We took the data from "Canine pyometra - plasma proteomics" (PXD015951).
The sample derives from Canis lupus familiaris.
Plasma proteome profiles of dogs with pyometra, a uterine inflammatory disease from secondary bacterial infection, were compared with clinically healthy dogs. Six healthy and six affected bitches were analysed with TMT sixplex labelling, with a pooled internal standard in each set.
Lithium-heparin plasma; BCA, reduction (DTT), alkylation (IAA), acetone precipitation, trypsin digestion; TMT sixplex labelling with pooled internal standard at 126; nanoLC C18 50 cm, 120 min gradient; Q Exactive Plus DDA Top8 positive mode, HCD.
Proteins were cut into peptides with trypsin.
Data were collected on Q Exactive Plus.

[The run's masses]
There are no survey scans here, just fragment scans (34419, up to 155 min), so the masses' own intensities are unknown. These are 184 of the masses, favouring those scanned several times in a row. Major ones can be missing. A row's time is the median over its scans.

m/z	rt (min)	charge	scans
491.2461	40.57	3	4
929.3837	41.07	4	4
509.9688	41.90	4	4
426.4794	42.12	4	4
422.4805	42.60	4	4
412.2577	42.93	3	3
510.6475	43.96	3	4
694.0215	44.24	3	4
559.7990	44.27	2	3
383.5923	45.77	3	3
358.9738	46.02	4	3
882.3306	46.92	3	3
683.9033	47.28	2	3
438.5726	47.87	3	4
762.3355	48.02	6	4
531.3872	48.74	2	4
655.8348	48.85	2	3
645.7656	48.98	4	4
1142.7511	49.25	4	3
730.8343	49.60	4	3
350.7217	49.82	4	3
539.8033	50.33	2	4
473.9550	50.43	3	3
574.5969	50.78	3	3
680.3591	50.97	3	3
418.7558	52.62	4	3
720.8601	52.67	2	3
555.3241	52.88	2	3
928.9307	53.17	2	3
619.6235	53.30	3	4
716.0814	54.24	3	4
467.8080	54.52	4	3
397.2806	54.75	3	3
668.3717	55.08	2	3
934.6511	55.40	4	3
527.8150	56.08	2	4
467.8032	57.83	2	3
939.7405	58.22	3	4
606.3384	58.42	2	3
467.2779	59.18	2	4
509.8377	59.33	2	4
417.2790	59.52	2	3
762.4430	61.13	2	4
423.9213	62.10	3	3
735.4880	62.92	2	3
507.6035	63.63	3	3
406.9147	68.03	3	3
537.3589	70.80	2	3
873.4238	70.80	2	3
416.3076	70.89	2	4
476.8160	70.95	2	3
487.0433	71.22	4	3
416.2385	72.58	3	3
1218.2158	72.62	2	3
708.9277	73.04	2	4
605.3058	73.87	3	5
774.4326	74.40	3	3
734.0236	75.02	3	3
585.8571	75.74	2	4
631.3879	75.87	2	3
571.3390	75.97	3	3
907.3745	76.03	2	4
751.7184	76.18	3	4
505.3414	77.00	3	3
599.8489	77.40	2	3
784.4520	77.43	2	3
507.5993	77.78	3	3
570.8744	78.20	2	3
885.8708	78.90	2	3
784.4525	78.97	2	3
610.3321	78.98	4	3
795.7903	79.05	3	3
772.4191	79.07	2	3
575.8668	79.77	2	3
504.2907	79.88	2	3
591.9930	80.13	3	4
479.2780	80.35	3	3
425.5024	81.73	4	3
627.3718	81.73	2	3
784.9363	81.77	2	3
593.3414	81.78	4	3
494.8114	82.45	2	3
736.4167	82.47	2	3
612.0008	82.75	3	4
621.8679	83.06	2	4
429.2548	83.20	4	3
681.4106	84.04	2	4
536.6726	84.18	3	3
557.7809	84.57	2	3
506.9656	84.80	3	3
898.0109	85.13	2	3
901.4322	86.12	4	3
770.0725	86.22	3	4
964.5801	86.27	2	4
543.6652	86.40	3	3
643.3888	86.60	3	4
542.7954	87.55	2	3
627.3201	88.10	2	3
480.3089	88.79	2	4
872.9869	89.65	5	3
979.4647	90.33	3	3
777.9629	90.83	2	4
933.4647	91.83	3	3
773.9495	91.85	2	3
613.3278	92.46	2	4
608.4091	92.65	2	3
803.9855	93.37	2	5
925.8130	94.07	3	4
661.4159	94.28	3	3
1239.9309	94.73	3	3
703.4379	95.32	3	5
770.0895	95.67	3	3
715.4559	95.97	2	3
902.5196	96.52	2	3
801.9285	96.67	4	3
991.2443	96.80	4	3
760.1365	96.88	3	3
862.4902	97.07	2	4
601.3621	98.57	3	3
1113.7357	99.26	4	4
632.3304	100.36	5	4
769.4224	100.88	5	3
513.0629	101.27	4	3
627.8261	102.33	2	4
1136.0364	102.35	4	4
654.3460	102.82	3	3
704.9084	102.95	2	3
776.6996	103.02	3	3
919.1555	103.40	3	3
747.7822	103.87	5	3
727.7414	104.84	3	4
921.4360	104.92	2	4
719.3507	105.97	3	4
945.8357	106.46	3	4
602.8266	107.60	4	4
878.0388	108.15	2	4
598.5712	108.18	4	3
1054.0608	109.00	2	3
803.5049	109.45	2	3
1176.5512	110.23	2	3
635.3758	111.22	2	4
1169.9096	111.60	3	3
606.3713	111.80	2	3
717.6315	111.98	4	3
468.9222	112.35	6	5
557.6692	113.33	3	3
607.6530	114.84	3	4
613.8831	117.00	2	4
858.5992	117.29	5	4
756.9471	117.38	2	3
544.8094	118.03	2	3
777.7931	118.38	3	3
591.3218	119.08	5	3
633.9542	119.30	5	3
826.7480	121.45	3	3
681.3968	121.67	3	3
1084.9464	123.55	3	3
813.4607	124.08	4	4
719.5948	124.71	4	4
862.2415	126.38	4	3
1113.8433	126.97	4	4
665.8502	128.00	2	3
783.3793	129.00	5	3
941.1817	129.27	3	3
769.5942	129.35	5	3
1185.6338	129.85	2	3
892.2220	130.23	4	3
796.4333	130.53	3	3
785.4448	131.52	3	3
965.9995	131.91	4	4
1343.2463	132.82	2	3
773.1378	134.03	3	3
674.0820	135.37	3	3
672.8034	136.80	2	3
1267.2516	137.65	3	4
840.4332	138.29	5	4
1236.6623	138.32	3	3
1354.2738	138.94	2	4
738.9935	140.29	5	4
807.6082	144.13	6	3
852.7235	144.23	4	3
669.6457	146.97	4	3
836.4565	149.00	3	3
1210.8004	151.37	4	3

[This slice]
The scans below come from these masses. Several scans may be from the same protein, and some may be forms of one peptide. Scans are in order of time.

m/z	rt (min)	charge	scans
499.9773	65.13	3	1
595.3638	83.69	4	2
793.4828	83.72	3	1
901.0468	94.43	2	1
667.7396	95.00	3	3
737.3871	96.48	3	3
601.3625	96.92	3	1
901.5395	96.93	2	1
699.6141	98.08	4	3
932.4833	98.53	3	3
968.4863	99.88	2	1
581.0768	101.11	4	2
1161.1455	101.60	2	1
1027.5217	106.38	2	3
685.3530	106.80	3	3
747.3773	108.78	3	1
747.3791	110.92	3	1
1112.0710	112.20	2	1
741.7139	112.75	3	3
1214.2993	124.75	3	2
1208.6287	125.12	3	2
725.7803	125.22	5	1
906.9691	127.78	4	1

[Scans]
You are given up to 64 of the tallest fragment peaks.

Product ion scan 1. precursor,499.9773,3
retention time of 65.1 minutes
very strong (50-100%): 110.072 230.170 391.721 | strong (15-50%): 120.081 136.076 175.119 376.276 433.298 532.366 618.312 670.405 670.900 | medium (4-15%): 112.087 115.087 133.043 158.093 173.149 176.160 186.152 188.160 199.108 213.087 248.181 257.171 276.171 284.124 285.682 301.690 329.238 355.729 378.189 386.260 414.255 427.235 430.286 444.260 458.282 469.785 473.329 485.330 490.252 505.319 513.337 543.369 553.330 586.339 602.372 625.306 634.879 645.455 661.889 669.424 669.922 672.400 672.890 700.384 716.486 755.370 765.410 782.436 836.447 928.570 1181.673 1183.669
Annotation: 376.276 = y1+ +K[TMT6plex] | 433.298 = y2+ +G | 532.366 = y3+ +V | 645.455 = y4+ +L | 716.486 = y5+ +A | 928.570 = y7+ +PD | 414.255 = b2+ +[TMT6plex]-PS | 285.682 = b3++ +R | 782.436 = b5+ +PD | 391.721 = b5++ | 427.235 = b6++ +A | 553.330 = b3-NH3+ | 765.410 = b5-NH3+ | 836.447 = b6-NH3+ | 386.260 = a2+ | 284.124 = internal PDA | 112.087 = R-NH3 immonium | 230.170 = intact tag
Peptide candidates:
* [TMT6plex]-PSRPDALVGK[TMT6plex], probability 99%
Protein: Complement C3 (C3, A0A8C0NYP3)

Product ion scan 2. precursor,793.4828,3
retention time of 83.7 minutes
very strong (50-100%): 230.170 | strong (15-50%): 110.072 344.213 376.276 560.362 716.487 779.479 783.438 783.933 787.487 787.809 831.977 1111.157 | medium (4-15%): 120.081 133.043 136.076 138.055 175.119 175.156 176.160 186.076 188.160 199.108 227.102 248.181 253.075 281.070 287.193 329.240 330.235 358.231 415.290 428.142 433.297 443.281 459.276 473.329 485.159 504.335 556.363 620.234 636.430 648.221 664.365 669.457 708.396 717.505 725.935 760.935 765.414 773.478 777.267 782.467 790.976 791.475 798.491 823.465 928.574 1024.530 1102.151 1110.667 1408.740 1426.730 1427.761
Compared with scan 1, the neutral mass is about 880.52 Da heavier. Recurring here: that scan's y1+, y2+, y5+ and y7+. Moved by the same mass, divided by the ion's charge: that scan's b3++ to 725.935 (b11++ here), b5++ to 831.977 (b13++ here).
Annotation: 376.276 = y1+ +K[TMT6plex] | 433.297 = y2+ +G | 716.487 = y5+ +ALV | 928.574 = y7+ +PD | 790.976 = y13++ | 344.213 = b1+ +[TMT6plex]-N | 443.281 = b2+ +V | 556.363 = b3+ +L | 798.491 = b5+ +LE | 725.935 = b11++ | 831.977 = b13++ +PD | 782.467 = y13-NH3++ | 823.465 = b13-NH3++ | 415.290 = a2+ | 787.809 = precursor-NH3+++ | 230.170 = intact tag | 791.475 = y13++ isotope
Peptide candidates:
* [TMT6plex]-NVLLEGVRPSRPDALVGK[TMT6plex], probability 99%
Protein: Complement C3 (C3, A0A8C0NYP3)

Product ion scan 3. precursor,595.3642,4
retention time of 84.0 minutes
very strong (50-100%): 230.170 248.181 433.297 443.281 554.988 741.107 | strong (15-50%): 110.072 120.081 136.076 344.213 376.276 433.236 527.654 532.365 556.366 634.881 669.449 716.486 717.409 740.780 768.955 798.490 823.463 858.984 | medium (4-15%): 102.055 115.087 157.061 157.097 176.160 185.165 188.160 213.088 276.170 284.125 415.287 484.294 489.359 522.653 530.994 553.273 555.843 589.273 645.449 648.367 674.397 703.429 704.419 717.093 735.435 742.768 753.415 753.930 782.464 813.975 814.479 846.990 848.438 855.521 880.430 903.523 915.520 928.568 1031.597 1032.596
The same neutral mass as scan 2, in a different charge state and at about the same time. Recurring here: that scan's b1+, b2+, b3+, b5+, y1+, y2+, y5+ and y7+.
Annotation: 376.276 = y1+ +K[TMT6plex] | 433.297 = y2+ +G | 532.365 = y3+ +V | 645.449 = y4+ +L | 716.486 = y5+ +A | 928.568 = y7+ +PD | 634.881 = y10++ +PSR | 527.654 = y13+++ +GVR | 344.213 = b1+ +[TMT6plex]-N | 443.281 = b2+ +V | 556.366 = b3+ +L | 669.449 = b4+ +L | 798.490 = b5+ +E | 855.521 = b6+ +G | 555.843 = b8++ +VR | 484.294 = b11+++ +PSR | 554.988 = b13+++ +PD | 704.419 = y11-NH3++ | 782.464 = y13-NH3++ | 846.990 = y14-NH3++ | 903.523 = y15-NH3++ | 823.463 = b13-NH3++ | 858.984 = b14-NH3++ | 915.520 = b15-NH3++ | 415.287 = a2+ | 157.097 = internal GV | 213.088 = internal PD | 284.125 = internal PDA | 553.273 = internal PSRPD | 102.055 = E immonium | 230.170 = intact tag
Peptide candidates:
* [TMT6plex]-NVLLEGVRPSRPDALVGK[TMT6plex], probability 99%
Protein: Complement C3 (C3, A0A8C0NYP3)

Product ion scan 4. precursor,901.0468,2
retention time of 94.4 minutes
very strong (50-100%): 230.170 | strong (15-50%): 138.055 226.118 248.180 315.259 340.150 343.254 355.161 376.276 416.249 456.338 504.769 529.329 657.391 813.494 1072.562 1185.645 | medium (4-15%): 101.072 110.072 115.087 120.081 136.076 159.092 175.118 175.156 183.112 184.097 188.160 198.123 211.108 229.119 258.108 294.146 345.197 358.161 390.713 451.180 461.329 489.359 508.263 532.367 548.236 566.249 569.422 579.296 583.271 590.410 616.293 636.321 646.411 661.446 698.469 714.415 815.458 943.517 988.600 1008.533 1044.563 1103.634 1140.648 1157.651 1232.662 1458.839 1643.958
Annotation: 376.276 = y1+ +K[TMT6plex] | 489.359 = y2+ +L | 590.410 = y3+ +T | 661.446 = y4+ +A | 988.600 = y8+ | 1103.634 = y9+ +D | 1232.662 = y10+ +E | 1458.839 = y12+ +LI | 343.254 = b1+ +[TMT6plex]-I | 456.338 = b2+ +L | 569.422 = b3+ +I | 698.469 = b4+ +E | 813.494 = b5+ +D | 1140.648 = b9+ | 315.259 = a1+ | 340.150 = internal IED-H2O | 358.161 = internal IED | 230.170 = intact tag
Peptide candidates:
* [TMT6plex]-ILIEDGNGVATLK[TMT6plex], probability 99%
Protein: Complement C3 (C3, A0A8C0NYP3)

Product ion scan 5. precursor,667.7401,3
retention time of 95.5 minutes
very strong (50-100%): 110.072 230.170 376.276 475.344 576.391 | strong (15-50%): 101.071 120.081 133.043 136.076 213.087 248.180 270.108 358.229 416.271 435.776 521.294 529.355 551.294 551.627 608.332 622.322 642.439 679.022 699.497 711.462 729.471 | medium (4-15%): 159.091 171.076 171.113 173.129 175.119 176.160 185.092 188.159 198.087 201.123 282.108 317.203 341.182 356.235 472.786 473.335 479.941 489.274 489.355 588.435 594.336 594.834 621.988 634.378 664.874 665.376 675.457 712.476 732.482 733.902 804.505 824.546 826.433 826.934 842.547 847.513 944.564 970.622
Annotation: 376.276 = y1+ +K[TMT6plex] | 475.344 = y2+ +V | 576.391 = y3+ +T | 675.457 = y4+ +V | 732.482 = y5+ +G | 847.513 = y6+ +D | 944.564 = y7+ +P | 472.786 = y7++ | 317.203 = b1+ +[TMT6plex]-S | 416.271 = b2+ +V | 529.355 = b3+ +I | 642.439 = b4+ +I | 729.471 = b5+ +S | 842.547 = b6+ +I | 970.622 = b7+ +Q | 358.229 = y5-NH3++ | 711.462 = b5-H2O+ | 824.546 = b6-H2O+ | 270.108 = internal PDG | 101.071 = Q immonium | 230.170 = intact tag
Peptide candidates:
* [TMT6plex]-SVIISIQSPDGVTVK[TMT6plex], probability 99%
Protein: Complement C3 (C3, A0A8C0NYP3)

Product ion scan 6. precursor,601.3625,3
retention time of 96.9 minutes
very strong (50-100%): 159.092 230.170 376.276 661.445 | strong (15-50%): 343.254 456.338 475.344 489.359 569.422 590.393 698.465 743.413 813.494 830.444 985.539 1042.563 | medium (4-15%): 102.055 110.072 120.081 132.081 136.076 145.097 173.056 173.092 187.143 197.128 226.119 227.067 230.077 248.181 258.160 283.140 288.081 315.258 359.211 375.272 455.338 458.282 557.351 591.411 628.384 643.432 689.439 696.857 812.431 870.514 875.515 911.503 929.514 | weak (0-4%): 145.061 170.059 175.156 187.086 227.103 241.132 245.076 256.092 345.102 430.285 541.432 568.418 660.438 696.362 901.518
Relative to scan 4, this peptide measures about 0.99 Da heavier. The peaks in common include scan 4's b1+, b2+, b3+, b4+, b5+, y1+, y2+ and y4+.
Annotation: 376.276 = y1+ +K[TMT6plex] | 489.359 = y2+ +L | 661.445 = y4+ +AT | 343.254 = b1+ +[TMT6plex]-I | 456.338 = b2+ +L | 569.422 = b3+ +I | 698.465 = b4+ +E | 813.494 = b5+ +D | 870.514 = b6+ +G | 985.539 = b7+ +N[Deamidated] | 1042.563 = b8+ +G | 643.432 = y4-H2O+ | 315.258 = a1+ | 541.432 = a3+ | 145.061 = internal DG-CO | 145.097 = internal AT-CO | 173.056 = internal DG | 173.092 = internal AT | 227.067 = internal ED-H2O | 230.077 = internal GN[Deamidated]G | 245.076 = internal ED | 288.081 = internal DGN[Deamidated] | 345.102 = internal DGN[Deamidated]G | 102.055 = E immonium | 230.170 = intact tag
Peptide candidates:
* [TMT6plex]-ILIEDGN[Deamidated]GVATLK[TMT6plex], probability 99%
Protein: Complement C3 (C3, A0A8C0NYP3)

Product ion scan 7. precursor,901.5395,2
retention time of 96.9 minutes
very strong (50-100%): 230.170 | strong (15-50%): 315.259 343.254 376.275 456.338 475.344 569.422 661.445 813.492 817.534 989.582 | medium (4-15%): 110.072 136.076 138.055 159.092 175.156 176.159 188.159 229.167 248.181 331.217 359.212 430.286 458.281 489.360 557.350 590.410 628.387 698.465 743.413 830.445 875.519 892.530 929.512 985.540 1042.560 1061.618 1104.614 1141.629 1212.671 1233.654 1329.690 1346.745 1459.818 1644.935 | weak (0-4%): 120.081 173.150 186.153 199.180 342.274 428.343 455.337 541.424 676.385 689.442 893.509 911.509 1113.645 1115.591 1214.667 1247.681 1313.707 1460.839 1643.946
Same neutral mass as scan 6, at another charge and at about the same time. Recurring here: scan 6's b3+, b4+, b5+, b7+, b8+, y1+, y2+ and y4+.
Annotation: 376.275 = y1+ +K[TMT6plex] | 489.360 = y2+ +L | 590.410 = y3+ +T | 661.445 = y4+ +A | 817.534 = y6+ +GV | 989.582 = y8+ +GN[Deamidated] | 1104.614 = y9+ +D | 1233.654 = y10+ +E | 1346.745 = y11+ +I | 1459.818 = y12+ +L | 343.254 = b1+ +[TMT6plex]-I | 456.338 = b2+ +L | 569.422 = b3+ +I | 698.465 = b4+ +E | 813.492 = b5+ +D | 985.540 = b7+ +GN[Deamidated] | 1042.560 = b8+ +G | 1141.629 = b9+ +V | 1212.671 = b10+ +A | 1313.707 = b11+ +T | 315.259 = a1+ | 428.343 = a2+ | 541.424 = a3+ | 892.530 = precursor-H2O++ | 230.170 = intact tag
Peptide candidates:
* [TMT6plex]-ILIEDGN[Deamidated]GVATLK[TMT6plex], probability 98%
Protein: Complement C3 (C3, A0A8C0NYP3)

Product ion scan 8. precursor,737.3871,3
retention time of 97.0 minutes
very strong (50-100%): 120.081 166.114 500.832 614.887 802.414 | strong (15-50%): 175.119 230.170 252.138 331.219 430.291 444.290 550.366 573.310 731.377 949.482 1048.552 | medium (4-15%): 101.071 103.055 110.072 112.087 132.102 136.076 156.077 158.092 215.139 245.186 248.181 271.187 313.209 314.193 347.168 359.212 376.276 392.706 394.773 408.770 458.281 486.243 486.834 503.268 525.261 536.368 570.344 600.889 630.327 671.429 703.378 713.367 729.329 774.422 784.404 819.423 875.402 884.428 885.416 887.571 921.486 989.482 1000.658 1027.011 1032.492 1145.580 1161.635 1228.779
Annotation: 175.119 = y1+ +R | 331.219 = y2+ +R | 166.114 = y2++ | 503.268 = y4+ +GD | 252.138 = y4++ | 525.261 = y9++ | 819.423 = y15++ | 359.212 = b1+ +[TMT6plex]-E | 458.281 = b2+ +V | 573.310 = b3+ +D | 630.327 = b4+ +G | 731.377 = b5+ +T | 802.414 = b6+ +A | 949.482 = b7+ +F | 1048.552 = b8+ +V | 1161.635 = b9+ +I | 158.092 = y1-NH3+ | 313.209 = y2-H2O+ | 314.193 = y2-NH3+ | 486.243 = y4-NH3+ | 729.329 = y6-NH3+ | 884.428 = y8-H2O+ | 885.416 = y8-NH3+ | 1032.492 = y9-NH3+ | 713.367 = b5-H2O+ | 784.404 = b6-H2O+ | 430.291 = a2+ | 703.378 = a5+ | 774.422 = a6+ | 921.486 = a7+ | 101.071 = Q immonium | 112.087 = R-NH3 immonium | 120.081 = F immonium | 230.170 = intact tag
Peptide candidates:
* [TMT6plex]-EVDGTAFVIFGVQDGDRR, probability 99%
Protein: Complement C3 (C3, A0A8C0NYP3)

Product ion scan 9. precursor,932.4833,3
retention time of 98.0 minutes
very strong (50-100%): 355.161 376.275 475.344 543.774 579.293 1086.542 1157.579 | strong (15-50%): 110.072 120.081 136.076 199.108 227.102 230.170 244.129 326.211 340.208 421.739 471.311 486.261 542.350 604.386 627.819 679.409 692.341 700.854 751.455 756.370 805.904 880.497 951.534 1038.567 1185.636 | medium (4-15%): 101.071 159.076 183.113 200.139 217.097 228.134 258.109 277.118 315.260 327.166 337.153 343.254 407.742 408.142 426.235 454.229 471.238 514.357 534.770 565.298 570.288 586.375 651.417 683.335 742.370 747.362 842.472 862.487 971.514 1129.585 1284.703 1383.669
Annotation: 376.275 = y1+ +K[TMT6plex] | 475.344 = y2+ +V | 604.386 = y3+ +E | 751.455 = y4+ +F | 880.497 = y5+ +E | 951.534 = y6+ +A | 1038.567 = y7+ +S | 1185.636 = y8+ +F | 1284.703 = y9+ +V | 343.254 = b1+ +[TMT6plex]-I | 471.311 = b2+ +Q | 542.350 = b3+ +A | 679.409 = b4+ +H | 340.208 = b4++ | 842.472 = b5+ +Y | 421.739 = b5++ | 971.514 = b6+ +E | 486.261 = b6++ | 1086.542 = b7+ +D | 543.774 = b7++ | 1157.579 = b8+ +A | 579.293 = b8++ | 627.819 = b9++ +P | 1383.669 = b10+ +E | 692.341 = b10++ | 756.370 = b11++ +Q | 805.904 = b12++ +V | 586.375 = y3-H2O+ | 862.487 = y5-H2O+ | 534.770 = b7-H2O++ | 570.288 = b8-H2O++ | 683.335 = b10-H2O++ | 747.362 = b11-H2O++ | 315.260 = a1+ | 514.357 = a3+ | 651.417 = a4+ | 1129.585 = a8+ | 159.076 = internal SA | 199.108 = internal PE-CO | 200.139 = internal QV-CO | 227.102 = internal PE | 228.134 = internal QV | 258.109 = internal EQ | 277.118 = internal EF | 337.153 = internal PEQ-H2O | 355.161 = internal PEQ | 408.142 = internal YED | 454.229 = internal PEQV | 101.071 = Q immonium | 110.072 = H immonium | 120.081 = F immonium | 136.076 = Y immonium | 230.170 = intact tag
Peptide candidates:
* [TMT6plex]-IQAHYEDAPEQVFSAEFEVK[TMT6plex], probability 99%
Protein: Complement C3 (C3, A0A8C0NYP3)

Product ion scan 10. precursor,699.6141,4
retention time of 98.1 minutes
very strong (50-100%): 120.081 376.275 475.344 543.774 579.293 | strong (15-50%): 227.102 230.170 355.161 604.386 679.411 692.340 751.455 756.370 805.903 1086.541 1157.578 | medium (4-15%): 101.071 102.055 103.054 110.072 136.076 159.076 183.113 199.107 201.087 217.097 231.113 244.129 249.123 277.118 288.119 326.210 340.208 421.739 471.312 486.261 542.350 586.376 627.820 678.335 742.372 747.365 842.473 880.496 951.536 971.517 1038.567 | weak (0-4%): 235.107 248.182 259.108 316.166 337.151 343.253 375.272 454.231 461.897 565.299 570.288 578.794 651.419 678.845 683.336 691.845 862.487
Same neutral mass as scan 9, at another charge and at about the same time. Shared peaks include that scan's b12++, y1+, y2+, y3+, y4+, y5+, y6+ and y7+.
Annotation: 376.275 = y1+ +K[TMT6plex] | 475.344 = y2+ +V | 604.386 = y3+ +E | 751.455 = y4+ +F | 880.496 = y5+ +E | 951.536 = y6+ +A | 1038.567 = y7+ +S | 343.253 = b1+ +[TMT6plex]-I | 471.312 = b2+ +Q | 542.350 = b3+ +A | 679.411 = b4+ +H | 340.208 = b4++ | 842.473 = b5+ +Y | 421.739 = b5++ | 971.517 = b6+ +E | 486.261 = b6++ | 1086.541 = b7+ +D | 543.774 = b7++ | 1157.578 = b8+ +A | 579.293 = b8++ | 627.820 = b9++ +P | 692.340 = b10++ +E | 756.370 = b11++ +Q | 805.903 = b12++ +V | 586.376 = y3-H2O+ | 862.487 = y5-H2O+ | 570.288 = b8-H2O++ | 683.336 = b10-H2O++ | 747.365 = b11-H2O++ | 159.076 = internal SA | 199.107 = internal PE-CO | 201.087 = internal AE | 217.097 = internal FS-H2O | 227.102 = internal PE | 235.107 = internal FS | 249.123 = internal EF-CO | 259.108 = internal EF-H2O | 277.118 = internal EF | 288.119 = internal SAE | 337.151 = internal PEQ-H2O | 355.161 = internal PEQ | 454.231 = internal PEQV | 101.071 = Q immonium | 102.055 = E immonium | 110.072 = H immonium | 120.081 = F immonium | 136.076 = Y immonium | 230.170 = intact tag
Peptide candidates:
* [TMT6plex]-IQAHYEDAPEQVFSAEFEVK[TMT6plex], probability 99%
Protein: Complement C3 (C3, A0A8C0NYP3)

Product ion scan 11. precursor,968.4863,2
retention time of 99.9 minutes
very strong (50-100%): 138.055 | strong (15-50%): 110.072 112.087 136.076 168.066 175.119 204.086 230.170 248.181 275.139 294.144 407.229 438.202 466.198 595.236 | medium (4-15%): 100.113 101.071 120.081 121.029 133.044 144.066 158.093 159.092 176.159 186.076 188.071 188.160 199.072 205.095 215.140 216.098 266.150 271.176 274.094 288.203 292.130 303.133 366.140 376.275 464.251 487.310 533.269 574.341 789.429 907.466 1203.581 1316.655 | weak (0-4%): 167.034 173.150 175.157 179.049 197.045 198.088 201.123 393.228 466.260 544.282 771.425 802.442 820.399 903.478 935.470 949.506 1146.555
Annotation: 205.095 = y1+ +W | 292.130 = y2+ +S | 487.310 = b3+ +[TMT6plex]-GSL | 574.341 = b4+ +S | 789.429 = b6+ +SQ | 903.478 = b7+ +N | 1146.555 = b9+ +QD | 1203.581 = b10+ +G | 1316.655 = b11+ +I | 771.425 = b6-H2O+ | 101.071 = Q immonium | 159.092 = W immonium | 230.170 = intact tag
Peptide candidates:
* [TMT6plex]-GSLSSQNQDGILSQSW, probability 90%
Protein: Complement C3 (C3, A0A8C0NYP3)

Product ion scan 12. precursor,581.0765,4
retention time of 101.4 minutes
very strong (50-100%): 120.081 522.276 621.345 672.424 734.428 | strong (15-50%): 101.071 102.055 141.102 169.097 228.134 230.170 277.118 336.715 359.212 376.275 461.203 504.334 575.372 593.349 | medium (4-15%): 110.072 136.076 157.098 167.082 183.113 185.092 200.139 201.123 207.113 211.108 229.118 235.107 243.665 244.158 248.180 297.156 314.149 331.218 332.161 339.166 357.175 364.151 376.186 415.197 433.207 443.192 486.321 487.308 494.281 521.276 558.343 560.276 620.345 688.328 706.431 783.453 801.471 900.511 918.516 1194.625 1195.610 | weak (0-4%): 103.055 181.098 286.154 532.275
Annotation: 376.275 = y1+ +K[TMT6plex] | 504.334 = y2+ +Q | 575.372 = y3+ +A | 672.424 = y4+ +P | 336.715 = y4++ | 801.471 = y5+ +E | 900.511 = y14++ | 359.212 = b1+ +[TMT6plex]-E | 522.276 = b2+ +Y | 621.345 = b3+ +V | 734.428 = b4+ +L | 918.516 = b6+ +PS | 1194.625 = b8+ +FE | 486.321 = y2-H2O+ | 487.308 = y2-NH3+ | 244.158 = y2-NH3++ | 558.343 = y3-NH3+ | 783.453 = y5-H2O+ | 620.345 = y9-NH3++ | 331.218 = a1+ | 494.281 = a2+ | 593.349 = a3+ | 706.431 = a4+ | 141.102 = internal PA-CO | 157.098 = internal PS-CO | 167.082 = internal PS-H2O | 169.097 = internal PA | 185.092 = internal PS | 200.139 = internal VQ-CO | 201.123 = internal EV-CO | 207.113 = internal SF-CO | 211.108 = internal EV-H2O | 228.134 = internal VQ | 229.118 = internal EV | 235.107 = internal SF | 277.118 = internal FE | 297.156 = internal PAQ | 314.149 = internal PSF-H2O | 332.161 = internal PSF | 339.166 = internal EVQ-H2O | 357.175 = internal EVQ | 364.151 = internal SFE | 376.186 = internal FEV | 461.203 = internal PSFE | 560.276 = internal PSFEV | 688.328 = internal PSFEVQ | 101.071 = Q immonium | 102.055 = E immonium | 120.081 = F immonium | 136.076 = Y immonium | 230.170 = intact tag
Peptide candidates:
* [TMT6plex]-EYVLPSFEVQVEPAQK[TMT6plex], probability 99%
Protein: Complement C3 (C3, A0A8C0NYP3)

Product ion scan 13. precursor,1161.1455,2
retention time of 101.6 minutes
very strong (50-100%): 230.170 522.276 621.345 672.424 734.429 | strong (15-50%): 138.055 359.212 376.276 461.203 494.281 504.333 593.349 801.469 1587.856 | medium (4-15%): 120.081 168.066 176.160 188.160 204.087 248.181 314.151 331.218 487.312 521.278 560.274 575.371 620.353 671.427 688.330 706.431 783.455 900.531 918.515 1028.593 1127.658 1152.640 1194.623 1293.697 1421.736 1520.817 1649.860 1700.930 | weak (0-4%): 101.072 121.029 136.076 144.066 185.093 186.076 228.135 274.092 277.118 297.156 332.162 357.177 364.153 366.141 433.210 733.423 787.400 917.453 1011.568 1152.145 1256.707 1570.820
Same neutral mass as scan 12, at another charge and at about the same time. Shared peaks include scan 12's b4+, b6+, b8+, y1+, y2+, y3+, y4+ and y5+.
Annotation: 376.276 = y1+ +K[TMT6plex] | 504.333 = y2+ +Q | 575.371 = y3+ +A | 672.424 = y4+ +P | 801.469 = y5+ +E | 900.531 = y6+ +V | 1028.593 = y7+ +Q | 1127.658 = y8+ +V | 1256.707 = y9+ +E | 1587.856 = y12+ +PSF | 1700.930 = y13+ +L | 359.212 = b1+ +[TMT6plex]-E | 522.276 = b2+ +Y | 621.345 = b3+ +V | 734.429 = b4+ +L | 918.515 = b6+ +PS | 1194.623 = b8+ +FE | 1293.697 = b9+ +V | 1520.817 = b11+ +QV | 1649.860 = b12+ +E | 487.312 = y2-NH3+ | 783.455 = y5-H2O+ | 1011.568 = y7-NH3+ | 1570.820 = y12-NH3+ | 331.218 = a1+ | 494.281 = a2+ | 593.349 = a3+ | 706.431 = a4+ | 1152.145 = precursor-H2O++ | 185.093 = internal PS | 228.135 = internal VQ | 277.118 = internal FE | 297.156 = internal PAQ | 314.151 = internal PSF-H2O | 332.162 = internal PSF | 357.177 = internal EVQ | 364.153 = internal SFE | 461.203 = internal PSFE | 560.274 = internal PSFEV | 688.330 = internal PSFEVQ | 101.072 = Q immonium | 120.081 = F immonium | 136.076 = Y immonium | 230.170 = intact tag | 1152.640 = precursor-H2O++ isotope
Peptide candidates:
* [TMT6plex]-EYVLPSFEVQVEPAQK[TMT6plex], probability 99%
Protein: Complement C3 (C3, A0A8C0NYP3)

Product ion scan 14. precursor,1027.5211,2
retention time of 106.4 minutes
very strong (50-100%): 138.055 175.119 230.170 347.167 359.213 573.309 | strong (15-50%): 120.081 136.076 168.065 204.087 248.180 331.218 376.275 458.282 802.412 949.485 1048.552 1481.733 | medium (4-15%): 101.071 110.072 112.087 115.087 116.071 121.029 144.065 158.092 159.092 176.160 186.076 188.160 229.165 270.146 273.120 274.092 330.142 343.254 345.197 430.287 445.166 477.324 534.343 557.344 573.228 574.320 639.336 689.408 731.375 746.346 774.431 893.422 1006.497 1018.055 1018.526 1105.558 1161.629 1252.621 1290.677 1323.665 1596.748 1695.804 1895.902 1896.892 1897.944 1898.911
Relative to scan 8, this peptide measures about 156.11 Da lighter. Recurring here: scan 8's b2+, b3+, b5+, b6+, b7+, b8+, b9+ and y1+.
Annotation: 175.119 = y1+ +R | 347.167 = y3+ +GD | 746.346 = y7+ | 893.422 = y8+ +F | 1006.497 = y9+ +I | 1105.558 = y10+ +V | 1252.621 = y11+ +F | 1323.665 = y12+ +A | 1481.733 = y14+ +GT | 1596.748 = y15+ +D | 359.213 = b1+ +[TMT6plex]-E | 458.282 = b2+ +V | 573.309 = b3+ +D | 731.375 = b5+ +GT | 802.412 = b6+ +A | 949.485 = b7+ +F | 1048.552 = b8+ +V | 1161.629 = b9+ +I | 158.092 = y1-NH3+ | 273.120 = y2-NH3+ | 330.142 = y3-NH3+ | 445.166 = y4-NH3+ | 573.228 = y5-NH3+ | 1290.677 = b10-H2O+ | 331.218 = a1+ | 430.287 = a2+ | 1018.526 = precursor-H2O++ | 101.071 = Q immonium | 112.087 = R-NH3 immonium | 120.081 = F immonium | 230.170 = intact tag
Peptide candidates:
* [TMT6plex]-EVDGTAFVIFGVQDGDR, probability 99%
Protein: Complement C3 (C3, A0A8C0NYP3)

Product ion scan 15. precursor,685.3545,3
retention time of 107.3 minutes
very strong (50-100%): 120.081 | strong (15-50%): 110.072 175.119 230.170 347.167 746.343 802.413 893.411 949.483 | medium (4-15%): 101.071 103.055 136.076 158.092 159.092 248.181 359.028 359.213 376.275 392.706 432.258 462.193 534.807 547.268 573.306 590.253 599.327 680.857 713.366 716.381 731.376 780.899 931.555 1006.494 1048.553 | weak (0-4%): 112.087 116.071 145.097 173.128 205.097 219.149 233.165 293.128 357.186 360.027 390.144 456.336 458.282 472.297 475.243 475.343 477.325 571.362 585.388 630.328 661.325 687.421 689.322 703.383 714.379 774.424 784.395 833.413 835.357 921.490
The same neutral mass as scan 14, at another charge. Shared peaks include scan 14's b6+, b7+, b8+, y1+, y3+, y7+, y8+ and y9+.
Annotation: 175.119 = y1+ +R | 347.167 = y3+ +GD | 462.193 = y4+ +D | 590.253 = y5+ +Q | 689.322 = y6+ +V | 746.343 = y7+ +G | 893.411 = y8+ +F | 1006.494 = y9+ +I | 359.213 = b1+ +[TMT6plex]-E | 458.282 = b2+ +V | 573.306 = b3+ +D | 630.328 = b4+ +G | 731.376 = b5+ +T | 802.413 = b6+ +A | 949.483 = b7+ +F | 1048.553 = b8+ +V | 158.092 = y1-NH3+ | 713.366 = b5-H2O+ | 703.383 = a5+ | 774.424 = a6+ | 921.490 = a7+ | 205.097 = internal FG | 101.071 = Q immonium | 112.087 = R-NH3 immonium | 120.081 = F immonium | 230.170 = intact tag
Peptide candidates:
* [TMT6plex]-EVDGTAFVIFGVQDGDR, probability 99%
Protein: Complement C3 (C3, A0A8C0NYP3)

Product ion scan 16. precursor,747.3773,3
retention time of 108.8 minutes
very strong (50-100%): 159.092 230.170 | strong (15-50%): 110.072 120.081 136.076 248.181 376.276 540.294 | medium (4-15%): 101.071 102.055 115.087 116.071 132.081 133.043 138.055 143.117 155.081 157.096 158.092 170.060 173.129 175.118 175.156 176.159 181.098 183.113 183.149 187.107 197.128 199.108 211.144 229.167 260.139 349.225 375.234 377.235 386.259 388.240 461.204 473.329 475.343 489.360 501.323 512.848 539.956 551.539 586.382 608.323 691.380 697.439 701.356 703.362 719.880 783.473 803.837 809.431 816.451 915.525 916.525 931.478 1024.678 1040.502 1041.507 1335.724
Annotation: 175.118 = y1+ +R | 377.235 = b1+ +[TMT6plex]-F | 540.294 = b2+ +Y | 703.362 = b3+ +Y | 816.451 = b4+ +I | 931.478 = b5+ +D | 158.092 = y1-NH3+ | 102.055 = E immonium | 120.081 = F immonium | 136.076 = Y immonium | 230.170 = intact tag
Peptide candidates:
* [TMT6plex]-FYYIDSTEGLDVTIM[Oxidation]AR isolated at M+1, probability 50%
* anything else, probability 50%
Protein: Complement C3 (C3, A0A8C0NYP3), if the peptide is right

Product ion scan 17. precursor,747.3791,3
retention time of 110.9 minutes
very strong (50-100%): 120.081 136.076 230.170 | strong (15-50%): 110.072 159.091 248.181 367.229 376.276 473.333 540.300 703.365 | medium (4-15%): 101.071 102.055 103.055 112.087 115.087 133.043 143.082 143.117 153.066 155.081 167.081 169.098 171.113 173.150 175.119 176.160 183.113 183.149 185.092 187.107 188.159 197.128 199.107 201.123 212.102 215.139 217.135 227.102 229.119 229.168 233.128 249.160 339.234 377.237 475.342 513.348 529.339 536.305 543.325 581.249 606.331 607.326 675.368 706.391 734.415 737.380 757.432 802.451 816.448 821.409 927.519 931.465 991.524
Annotation: 175.119 = y1+ +R | 607.326 = y5+ | 706.391 = y6+ +V | 821.409 = y7+ +D | 991.524 = y9+ +GL | 377.237 = b1+ +[TMT6plex]-F | 540.300 = b2+ +Y | 703.365 = b3+ +Y | 816.448 = b4+ +I | 931.465 = b5+ +D | 543.325 = y5-CH4SO+ | 927.519 = y9-CH4SO+ | 675.368 = a3+ | 102.055 = E immonium | 112.087 = R-NH3 immonium | 120.081 = F immonium | 136.076 = Y immonium | 230.170 = intact tag
Peptide candidates:
* [TMT6plex]-FYYIDSTEGLDVTIM[Oxidation]AR isolated at M+1, probability 99%
Protein: Complement C3 (C3, A0A8C0NYP3)

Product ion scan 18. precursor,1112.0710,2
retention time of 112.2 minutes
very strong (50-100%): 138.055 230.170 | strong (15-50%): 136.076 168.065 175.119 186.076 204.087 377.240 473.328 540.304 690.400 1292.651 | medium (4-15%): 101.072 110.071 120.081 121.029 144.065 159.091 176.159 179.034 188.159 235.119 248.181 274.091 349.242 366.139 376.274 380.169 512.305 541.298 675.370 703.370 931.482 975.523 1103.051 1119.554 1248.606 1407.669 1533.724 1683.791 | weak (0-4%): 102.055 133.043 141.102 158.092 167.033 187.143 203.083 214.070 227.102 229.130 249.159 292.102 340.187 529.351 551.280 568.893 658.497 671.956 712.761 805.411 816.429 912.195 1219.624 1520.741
Annotation: 175.119 = y1+ +R | 690.400 = y6+ | 805.411 = y7+ +D | 975.523 = y9+ +GL | 1292.651 = y12+ +STE | 1407.669 = y13+ +D | 1520.741 = y14+ +I | 377.240 = b1+ +[TMT6plex]-F | 540.304 = b2+ +Y | 703.370 = b3+ +Y | 931.482 = b5+ +ID | 1119.554 = b7+ +ST | 1248.606 = b8+ +E | 1533.724 = b11+ +GLD | 158.092 = y1-NH3+ | 229.130 = y2-NH3+ | 349.242 = a1+ | 512.305 = a2+ | 675.370 = a3+ | 1103.051 = precursor-H2O++ | 102.055 = E immonium | 120.081 = F immonium | 136.076 = Y immonium | 230.170 = intact tag
Peptide candidates:
* [TMT6plex]-FYYIDSTEGLDVTIMAR, probability 99%
Protein: Complement C3 (C3, A0A8C0NYP3)

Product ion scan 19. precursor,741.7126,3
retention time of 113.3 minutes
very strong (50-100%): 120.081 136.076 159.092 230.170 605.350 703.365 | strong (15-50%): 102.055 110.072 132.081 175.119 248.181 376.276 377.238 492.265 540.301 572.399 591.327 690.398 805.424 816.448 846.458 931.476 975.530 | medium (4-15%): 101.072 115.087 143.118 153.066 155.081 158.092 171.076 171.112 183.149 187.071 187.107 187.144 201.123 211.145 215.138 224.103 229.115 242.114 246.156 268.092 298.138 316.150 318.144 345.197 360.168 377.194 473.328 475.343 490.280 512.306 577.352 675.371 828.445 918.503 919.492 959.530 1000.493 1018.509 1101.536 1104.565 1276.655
The same neutral mass as scan 18, at another charge. Shared peaks include that scan's b1+, b2+, b3+, b5+, y1+, y6+, y7+ and y9+.
Annotation: 175.119 = y1+ +R | 246.156 = y2+ +A | 377.194 = y3+ +M | 490.280 = y4+ +I | 591.327 = y5+ +T | 690.398 = y6+ +V | 805.424 = y7+ +D | 918.503 = y8+ +L | 975.530 = y9+ +G | 1104.565 = y10+ +E | 377.238 = b1+ +[TMT6plex]-F | 540.301 = b2+ +Y | 703.365 = b3+ +Y | 816.448 = b4+ +I | 931.476 = b5+ +D | 1018.509 = b6+ +S | 158.092 = y1-NH3+ | 360.168 = y3-NH3+ | 1000.493 = b6-H2O+ | 1101.536 = b7-H2O+ | 512.306 = a2+ | 675.371 = a3+ | 143.118 = internal GL-CO | 171.112 = internal GL | 187.071 = internal EG | 187.144 = internal TI-CO | 201.123 = internal VT | 215.138 = internal TI | 298.138 = internal IDS-H2O | 316.150 = internal IDS | 102.055 = E immonium | 120.081 = F immonium | 136.076 = Y immonium | 230.170 = intact tag
Peptide candidates:
* [TMT6plex]-FYYIDSTEGLDVTIMAR, probability 99%
Protein: Complement C3 (C3, A0A8C0NYP3)

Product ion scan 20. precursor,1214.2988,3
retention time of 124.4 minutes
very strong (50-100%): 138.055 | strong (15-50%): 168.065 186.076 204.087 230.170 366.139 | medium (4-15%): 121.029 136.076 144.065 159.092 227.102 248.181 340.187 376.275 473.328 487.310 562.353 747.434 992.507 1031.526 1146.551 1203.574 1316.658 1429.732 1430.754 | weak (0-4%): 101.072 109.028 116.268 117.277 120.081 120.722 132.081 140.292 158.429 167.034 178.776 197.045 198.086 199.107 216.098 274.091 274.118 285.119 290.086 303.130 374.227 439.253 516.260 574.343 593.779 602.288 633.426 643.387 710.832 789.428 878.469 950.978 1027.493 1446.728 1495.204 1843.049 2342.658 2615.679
Annotation: 376.275 = y1+ +K[TMT6plex] | 562.353 = y2+ +W | 747.434 = y4+ +GQ | 878.469 = y5+ +M | 992.507 = y6+ +N | 1430.754 = y10+ | 374.227 = b2+ +[TMT6plex]-GS | 487.310 = b3+ +L | 574.343 = b4+ +S | 789.428 = b6+ +SQ | 1031.526 = b8+ +NQ | 1146.551 = b9+ +D | 1203.574 = b10+ +G | 1316.658 = b11+ +I | 1429.732 = b12+ +L | 285.119 = internal SSQ-H2O | 303.130 = internal SSQ | 340.187 = internal IPE | 439.253 = internal PELV | 101.072 = Q immonium | 136.076 = Y immonium | 159.092 = W immonium | 230.170 = intact tag
Peptide candidates:
* [TMT6plex]-GSLSSQNQDGILSQSW[Oxidation]YIPELVNMGQWK[TMT6plex] isolated at M+1, probability 98%
Protein: Complement C3 (C3, A0A8C0NYP3)

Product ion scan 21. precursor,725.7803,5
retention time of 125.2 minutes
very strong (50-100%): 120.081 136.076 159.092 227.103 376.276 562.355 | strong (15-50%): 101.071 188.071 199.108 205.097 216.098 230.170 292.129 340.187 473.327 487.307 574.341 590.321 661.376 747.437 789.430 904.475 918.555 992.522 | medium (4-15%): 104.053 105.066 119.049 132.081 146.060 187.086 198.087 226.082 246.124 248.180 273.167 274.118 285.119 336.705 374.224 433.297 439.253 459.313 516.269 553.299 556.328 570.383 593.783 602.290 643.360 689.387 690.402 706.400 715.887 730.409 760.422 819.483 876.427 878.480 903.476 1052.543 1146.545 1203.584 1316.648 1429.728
Annotation: 376.276 = y1+ +K[TMT6plex] | 562.355 = y2+ +W | 690.402 = y3+ +Q | 747.437 = y4+ +G | 878.480 = y5+ +M | 992.522 = y6+ +N | 715.887 = y10++ | 374.224 = b2+ +[TMT6plex]-GS | 487.307 = b3+ +L | 574.341 = b4+ +S | 661.376 = b5+ +S | 789.430 = b6+ +Q | 903.476 = b7+ +N | 1146.545 = b9+ +QD | 1203.584 = b10+ +G | 1316.648 = b11+ +I | 1429.728 = b12+ +L | 273.167 = y2-NH3++ | 730.409 = y4-NH3+ | 556.328 = b4-H2O+ | 643.360 = b5-H2O+ | 459.313 = a3+ | 198.087 = internal SQ-H2O | 199.108 = internal PE-CO | 216.098 = internal SQ | 227.103 = internal PE | 246.124 = internal SW-CO | 274.118 = internal SW | 340.187 = internal IPE | 439.253 = internal PELV | 553.299 = internal PELVN | 101.071 = Q immonium | 104.053 = M immonium | 136.076 = Y immonium | 159.092 = W immonium | 230.170 = intact tag | 904.475 = b7+ isotope
Peptide candidates:
* [TMT6plex]-GSLSSQNQDGILSQSWYIPELVNMGQWK[TMT6plex] isolated at M+1, probability 98%
Protein: Complement C3 (C3, A0A8C0NYP3)

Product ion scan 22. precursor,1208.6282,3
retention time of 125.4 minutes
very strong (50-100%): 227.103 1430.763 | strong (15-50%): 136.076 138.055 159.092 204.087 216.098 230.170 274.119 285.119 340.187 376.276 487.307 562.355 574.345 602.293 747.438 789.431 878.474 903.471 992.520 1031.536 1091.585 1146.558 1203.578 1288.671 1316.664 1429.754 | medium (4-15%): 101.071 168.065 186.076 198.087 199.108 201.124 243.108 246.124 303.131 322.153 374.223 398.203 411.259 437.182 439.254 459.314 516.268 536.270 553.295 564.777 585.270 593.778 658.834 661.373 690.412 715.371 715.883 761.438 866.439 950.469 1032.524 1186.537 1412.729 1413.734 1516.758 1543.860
Against scan 11, this peptide measures about 1687.90 Da heavier. The peaks in common include that scan's b3+, b4+, b6+, b7+, b9+, b10+ and b11+.
Annotation: 376.276 = y1+ +K[TMT6plex] | 562.355 = y2+ +W | 690.412 = y3+ +Q | 747.438 = y4+ +G | 878.474 = y5+ +M | 992.520 = y6+ +N | 1091.585 = y7+ +V | 1430.763 = y10+ +PEL | 715.883 = y10++ | 1543.860 = y11+ +I | 374.223 = b2+ +[TMT6plex]-GS | 487.307 = b3+ +L | 574.345 = b4+ +S | 661.373 = b5+ +S | 789.431 = b6+ +Q | 903.471 = b7+ +N | 1031.536 = b8+ +Q | 1146.558 = b9+ +D | 1203.578 = b10+ +G | 1316.664 = b11+ +I | 1429.754 = b12+ +L | 1413.734 = y10-NH3+ | 1412.729 = b12-NH3+ | 459.314 = a3+ | 761.438 = a6+ | 1288.671 = a11+ | 198.087 = internal SQ-H2O | 199.108 = internal PE-CO | 201.124 = internal SL | 216.098 = internal SQ | 227.103 = internal PE | 243.108 = internal QN | 246.124 = internal SW-CO | 274.119 = internal SW | 285.119 = internal SSQ-H2O | 303.131 = internal SSQ | 340.187 = internal IPE | 437.182 = internal SWY | 439.254 = internal PELV | 553.295 = internal PELVN | 101.071 = Q immonium | 136.076 = Y immonium | 159.092 = W immonium | 230.170 = intact tag
Peptide candidates:
* [TMT6plex]-GSLSSQNQDGILSQSWYIPELVNMGQWK[TMT6plex], probability 99%
Protein: Complement C3 (C3, A0A8C0NYP3)

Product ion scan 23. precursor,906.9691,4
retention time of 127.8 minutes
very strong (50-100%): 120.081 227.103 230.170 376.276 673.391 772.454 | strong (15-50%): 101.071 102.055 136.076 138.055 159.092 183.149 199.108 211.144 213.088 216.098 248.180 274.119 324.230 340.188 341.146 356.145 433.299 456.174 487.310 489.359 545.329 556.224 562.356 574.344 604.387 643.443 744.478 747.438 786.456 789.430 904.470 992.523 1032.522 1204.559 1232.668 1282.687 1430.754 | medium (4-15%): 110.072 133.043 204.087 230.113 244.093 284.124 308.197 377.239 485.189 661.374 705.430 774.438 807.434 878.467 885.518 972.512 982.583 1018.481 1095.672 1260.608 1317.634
Relative to scan 22, the neutral mass is about 0.98 Da heavier. Recurring here: scan 22's b4+, b5+, b6+, y1+, y2+, y4+, y5+ and y6+. Shifted by that mass: scan 22's b7+ to 904.470, b8+ to 1032.522, b10+ to 1204.559, b11+ to 1317.634, b12+ to 1430.754.
Annotation: 376.276 = y1+ +K[TMT6plex] | 562.356 = y2+ +W | 747.438 = y4+ +GQ | 878.467 = y5+ +M | 992.523 = y6+ +N | 487.310 = b3+ +[TMT6plex]-GSL | 574.344 = b4+ +S | 661.374 = b5+ +S | 789.430 = b6+ +Q | 904.470 = b7+ +N[Deamidated] | 1032.522 = b8+ +Q | 1204.559 = b10+ +DG | 1317.634 = b11+ +I | 1430.754 = b12+ +L | 545.329 = y2-NH3+ | 673.391 = y3-NH3+ | 340.188 = internal IPE | 101.071 = Q immonium | 102.055 = E immonium | 136.076 = Y immonium | 159.092 = W immonium | 230.170 = intact tag
Peptide candidates:
* [TMT6plex]-GSLSSQN[Deamidated]QDGILSQSWYIPELVNMGQWK[TMT6plex], probability 95%
Protein: Complement C3 (C3, A0A8C0NYP3)

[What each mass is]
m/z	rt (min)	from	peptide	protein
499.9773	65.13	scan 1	[TMT6plex]-PSRPDALVGK[TMT6plex]	Complement C3 (A0A8C0NYP3)
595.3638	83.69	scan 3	[TMT6plex]-NVLLEGVRPSRPDALVGK[TMT6plex]	Complement C3 (A0A8C0NYP3)
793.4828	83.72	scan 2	[TMT6plex]-NVLLEGVRPSRPDALVGK[TMT6plex]	Complement C3 (A0A8C0NYP3)
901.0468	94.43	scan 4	[TMT6plex]-ILIEDGNGVATLK[TMT6plex]	Complement C3 (A0A8C0NYP3)
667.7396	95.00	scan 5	[TMT6plex]-SVIISIQSPDGVTVK[TMT6plex]	Complement C3 (A0A8C0NYP3)
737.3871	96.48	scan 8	[TMT6plex]-EVDGTAFVIFGVQDGDRR	Complement C3 (A0A8C0NYP3)
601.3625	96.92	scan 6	[TMT6plex]-ILIEDGN[Deamidated]GVATLK[TMT6plex]	Complement C3 (A0A8C0NYP3)
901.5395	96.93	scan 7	[TMT6plex]-ILIEDGN[Deamidated]GVATLK[TMT6plex]	Complement C3 (A0A8C0NYP3)
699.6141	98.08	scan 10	[TMT6plex]-IQAHYEDAPEQVFSAEFEVK[TMT6plex]	Complement C3 (A0A8C0NYP3)
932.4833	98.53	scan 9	[TMT6plex]-IQAHYEDAPEQVFSAEFEVK[TMT6plex]	Complement C3 (A0A8C0NYP3)
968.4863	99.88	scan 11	[TMT6plex]-GSLSSQNQDGILSQSW	Complement C3 (A0A8C0NYP3)
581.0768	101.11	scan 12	[TMT6plex]-EYVLPSFEVQVEPAQK[TMT6plex]	Complement C3 (A0A8C0NYP3)
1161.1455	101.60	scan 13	[TMT6plex]-EYVLPSFEVQVEPAQK[TMT6plex]	Complement C3 (A0A8C0NYP3)
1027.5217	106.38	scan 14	[TMT6plex]-EVDGTAFVIFGVQDGDR	Complement C3 (A0A8C0NYP3)
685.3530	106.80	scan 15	[TMT6plex]-EVDGTAFVIFGVQDGDR	Complement C3 (A0A8C0NYP3)
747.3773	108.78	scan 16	[TMT6plex]-FYYIDSTEGLDVTIM[Oxidation]AR isolated at M+1 (only a guess)	Complement C3 (A0A8C0NYP3), if the peptide is right
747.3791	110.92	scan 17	[TMT6plex]-FYYIDSTEGLDVTIM[Oxidation]AR isolated at M+1	Complement C3 (A0A8C0NYP3)
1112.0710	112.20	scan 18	[TMT6plex]-FYYIDSTEGLDVTIMAR	Complement C3 (A0A8C0NYP3)
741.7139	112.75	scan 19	[TMT6plex]-FYYIDSTEGLDVTIMAR	Complement C3 (A0A8C0NYP3)
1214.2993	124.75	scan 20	[TMT6plex]-GSLSSQNQDGILSQSW[Oxidation]YIPELVNMGQWK[TMT6plex] isolated at M+1	Complement C3 (A0A8C0NYP3)
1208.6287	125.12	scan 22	[TMT6plex]-GSLSSQNQDGILSQSWYIPELVNMGQWK[TMT6plex]	Complement C3 (A0A8C0NYP3)
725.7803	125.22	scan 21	[TMT6plex]-GSLSSQNQDGILSQSWYIPELVNMGQWK[TMT6plex] isolated at M+1	Complement C3 (A0A8C0NYP3)
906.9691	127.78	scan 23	[TMT6plex]-GSLSSQN[Deamidated]QDGILSQSWYIPELVNMGQWK[TMT6plex]	Complement C3 (A0A8C0NYP3)

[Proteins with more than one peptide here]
- Scans 1, 2, 3, 4, 5, 6, 7, 8, 9, 10, 11, 12, 13, 14, 15, 17, 18, 19, 20, 21, 22 and 23: 11 peptides of Complement C3 (C3, A0A8C0NYP3). These scans cover residues 211-225, 227-307, 313-330, 340-352 and 354-371 of its 1713 residues. Scan 16 may belong here too.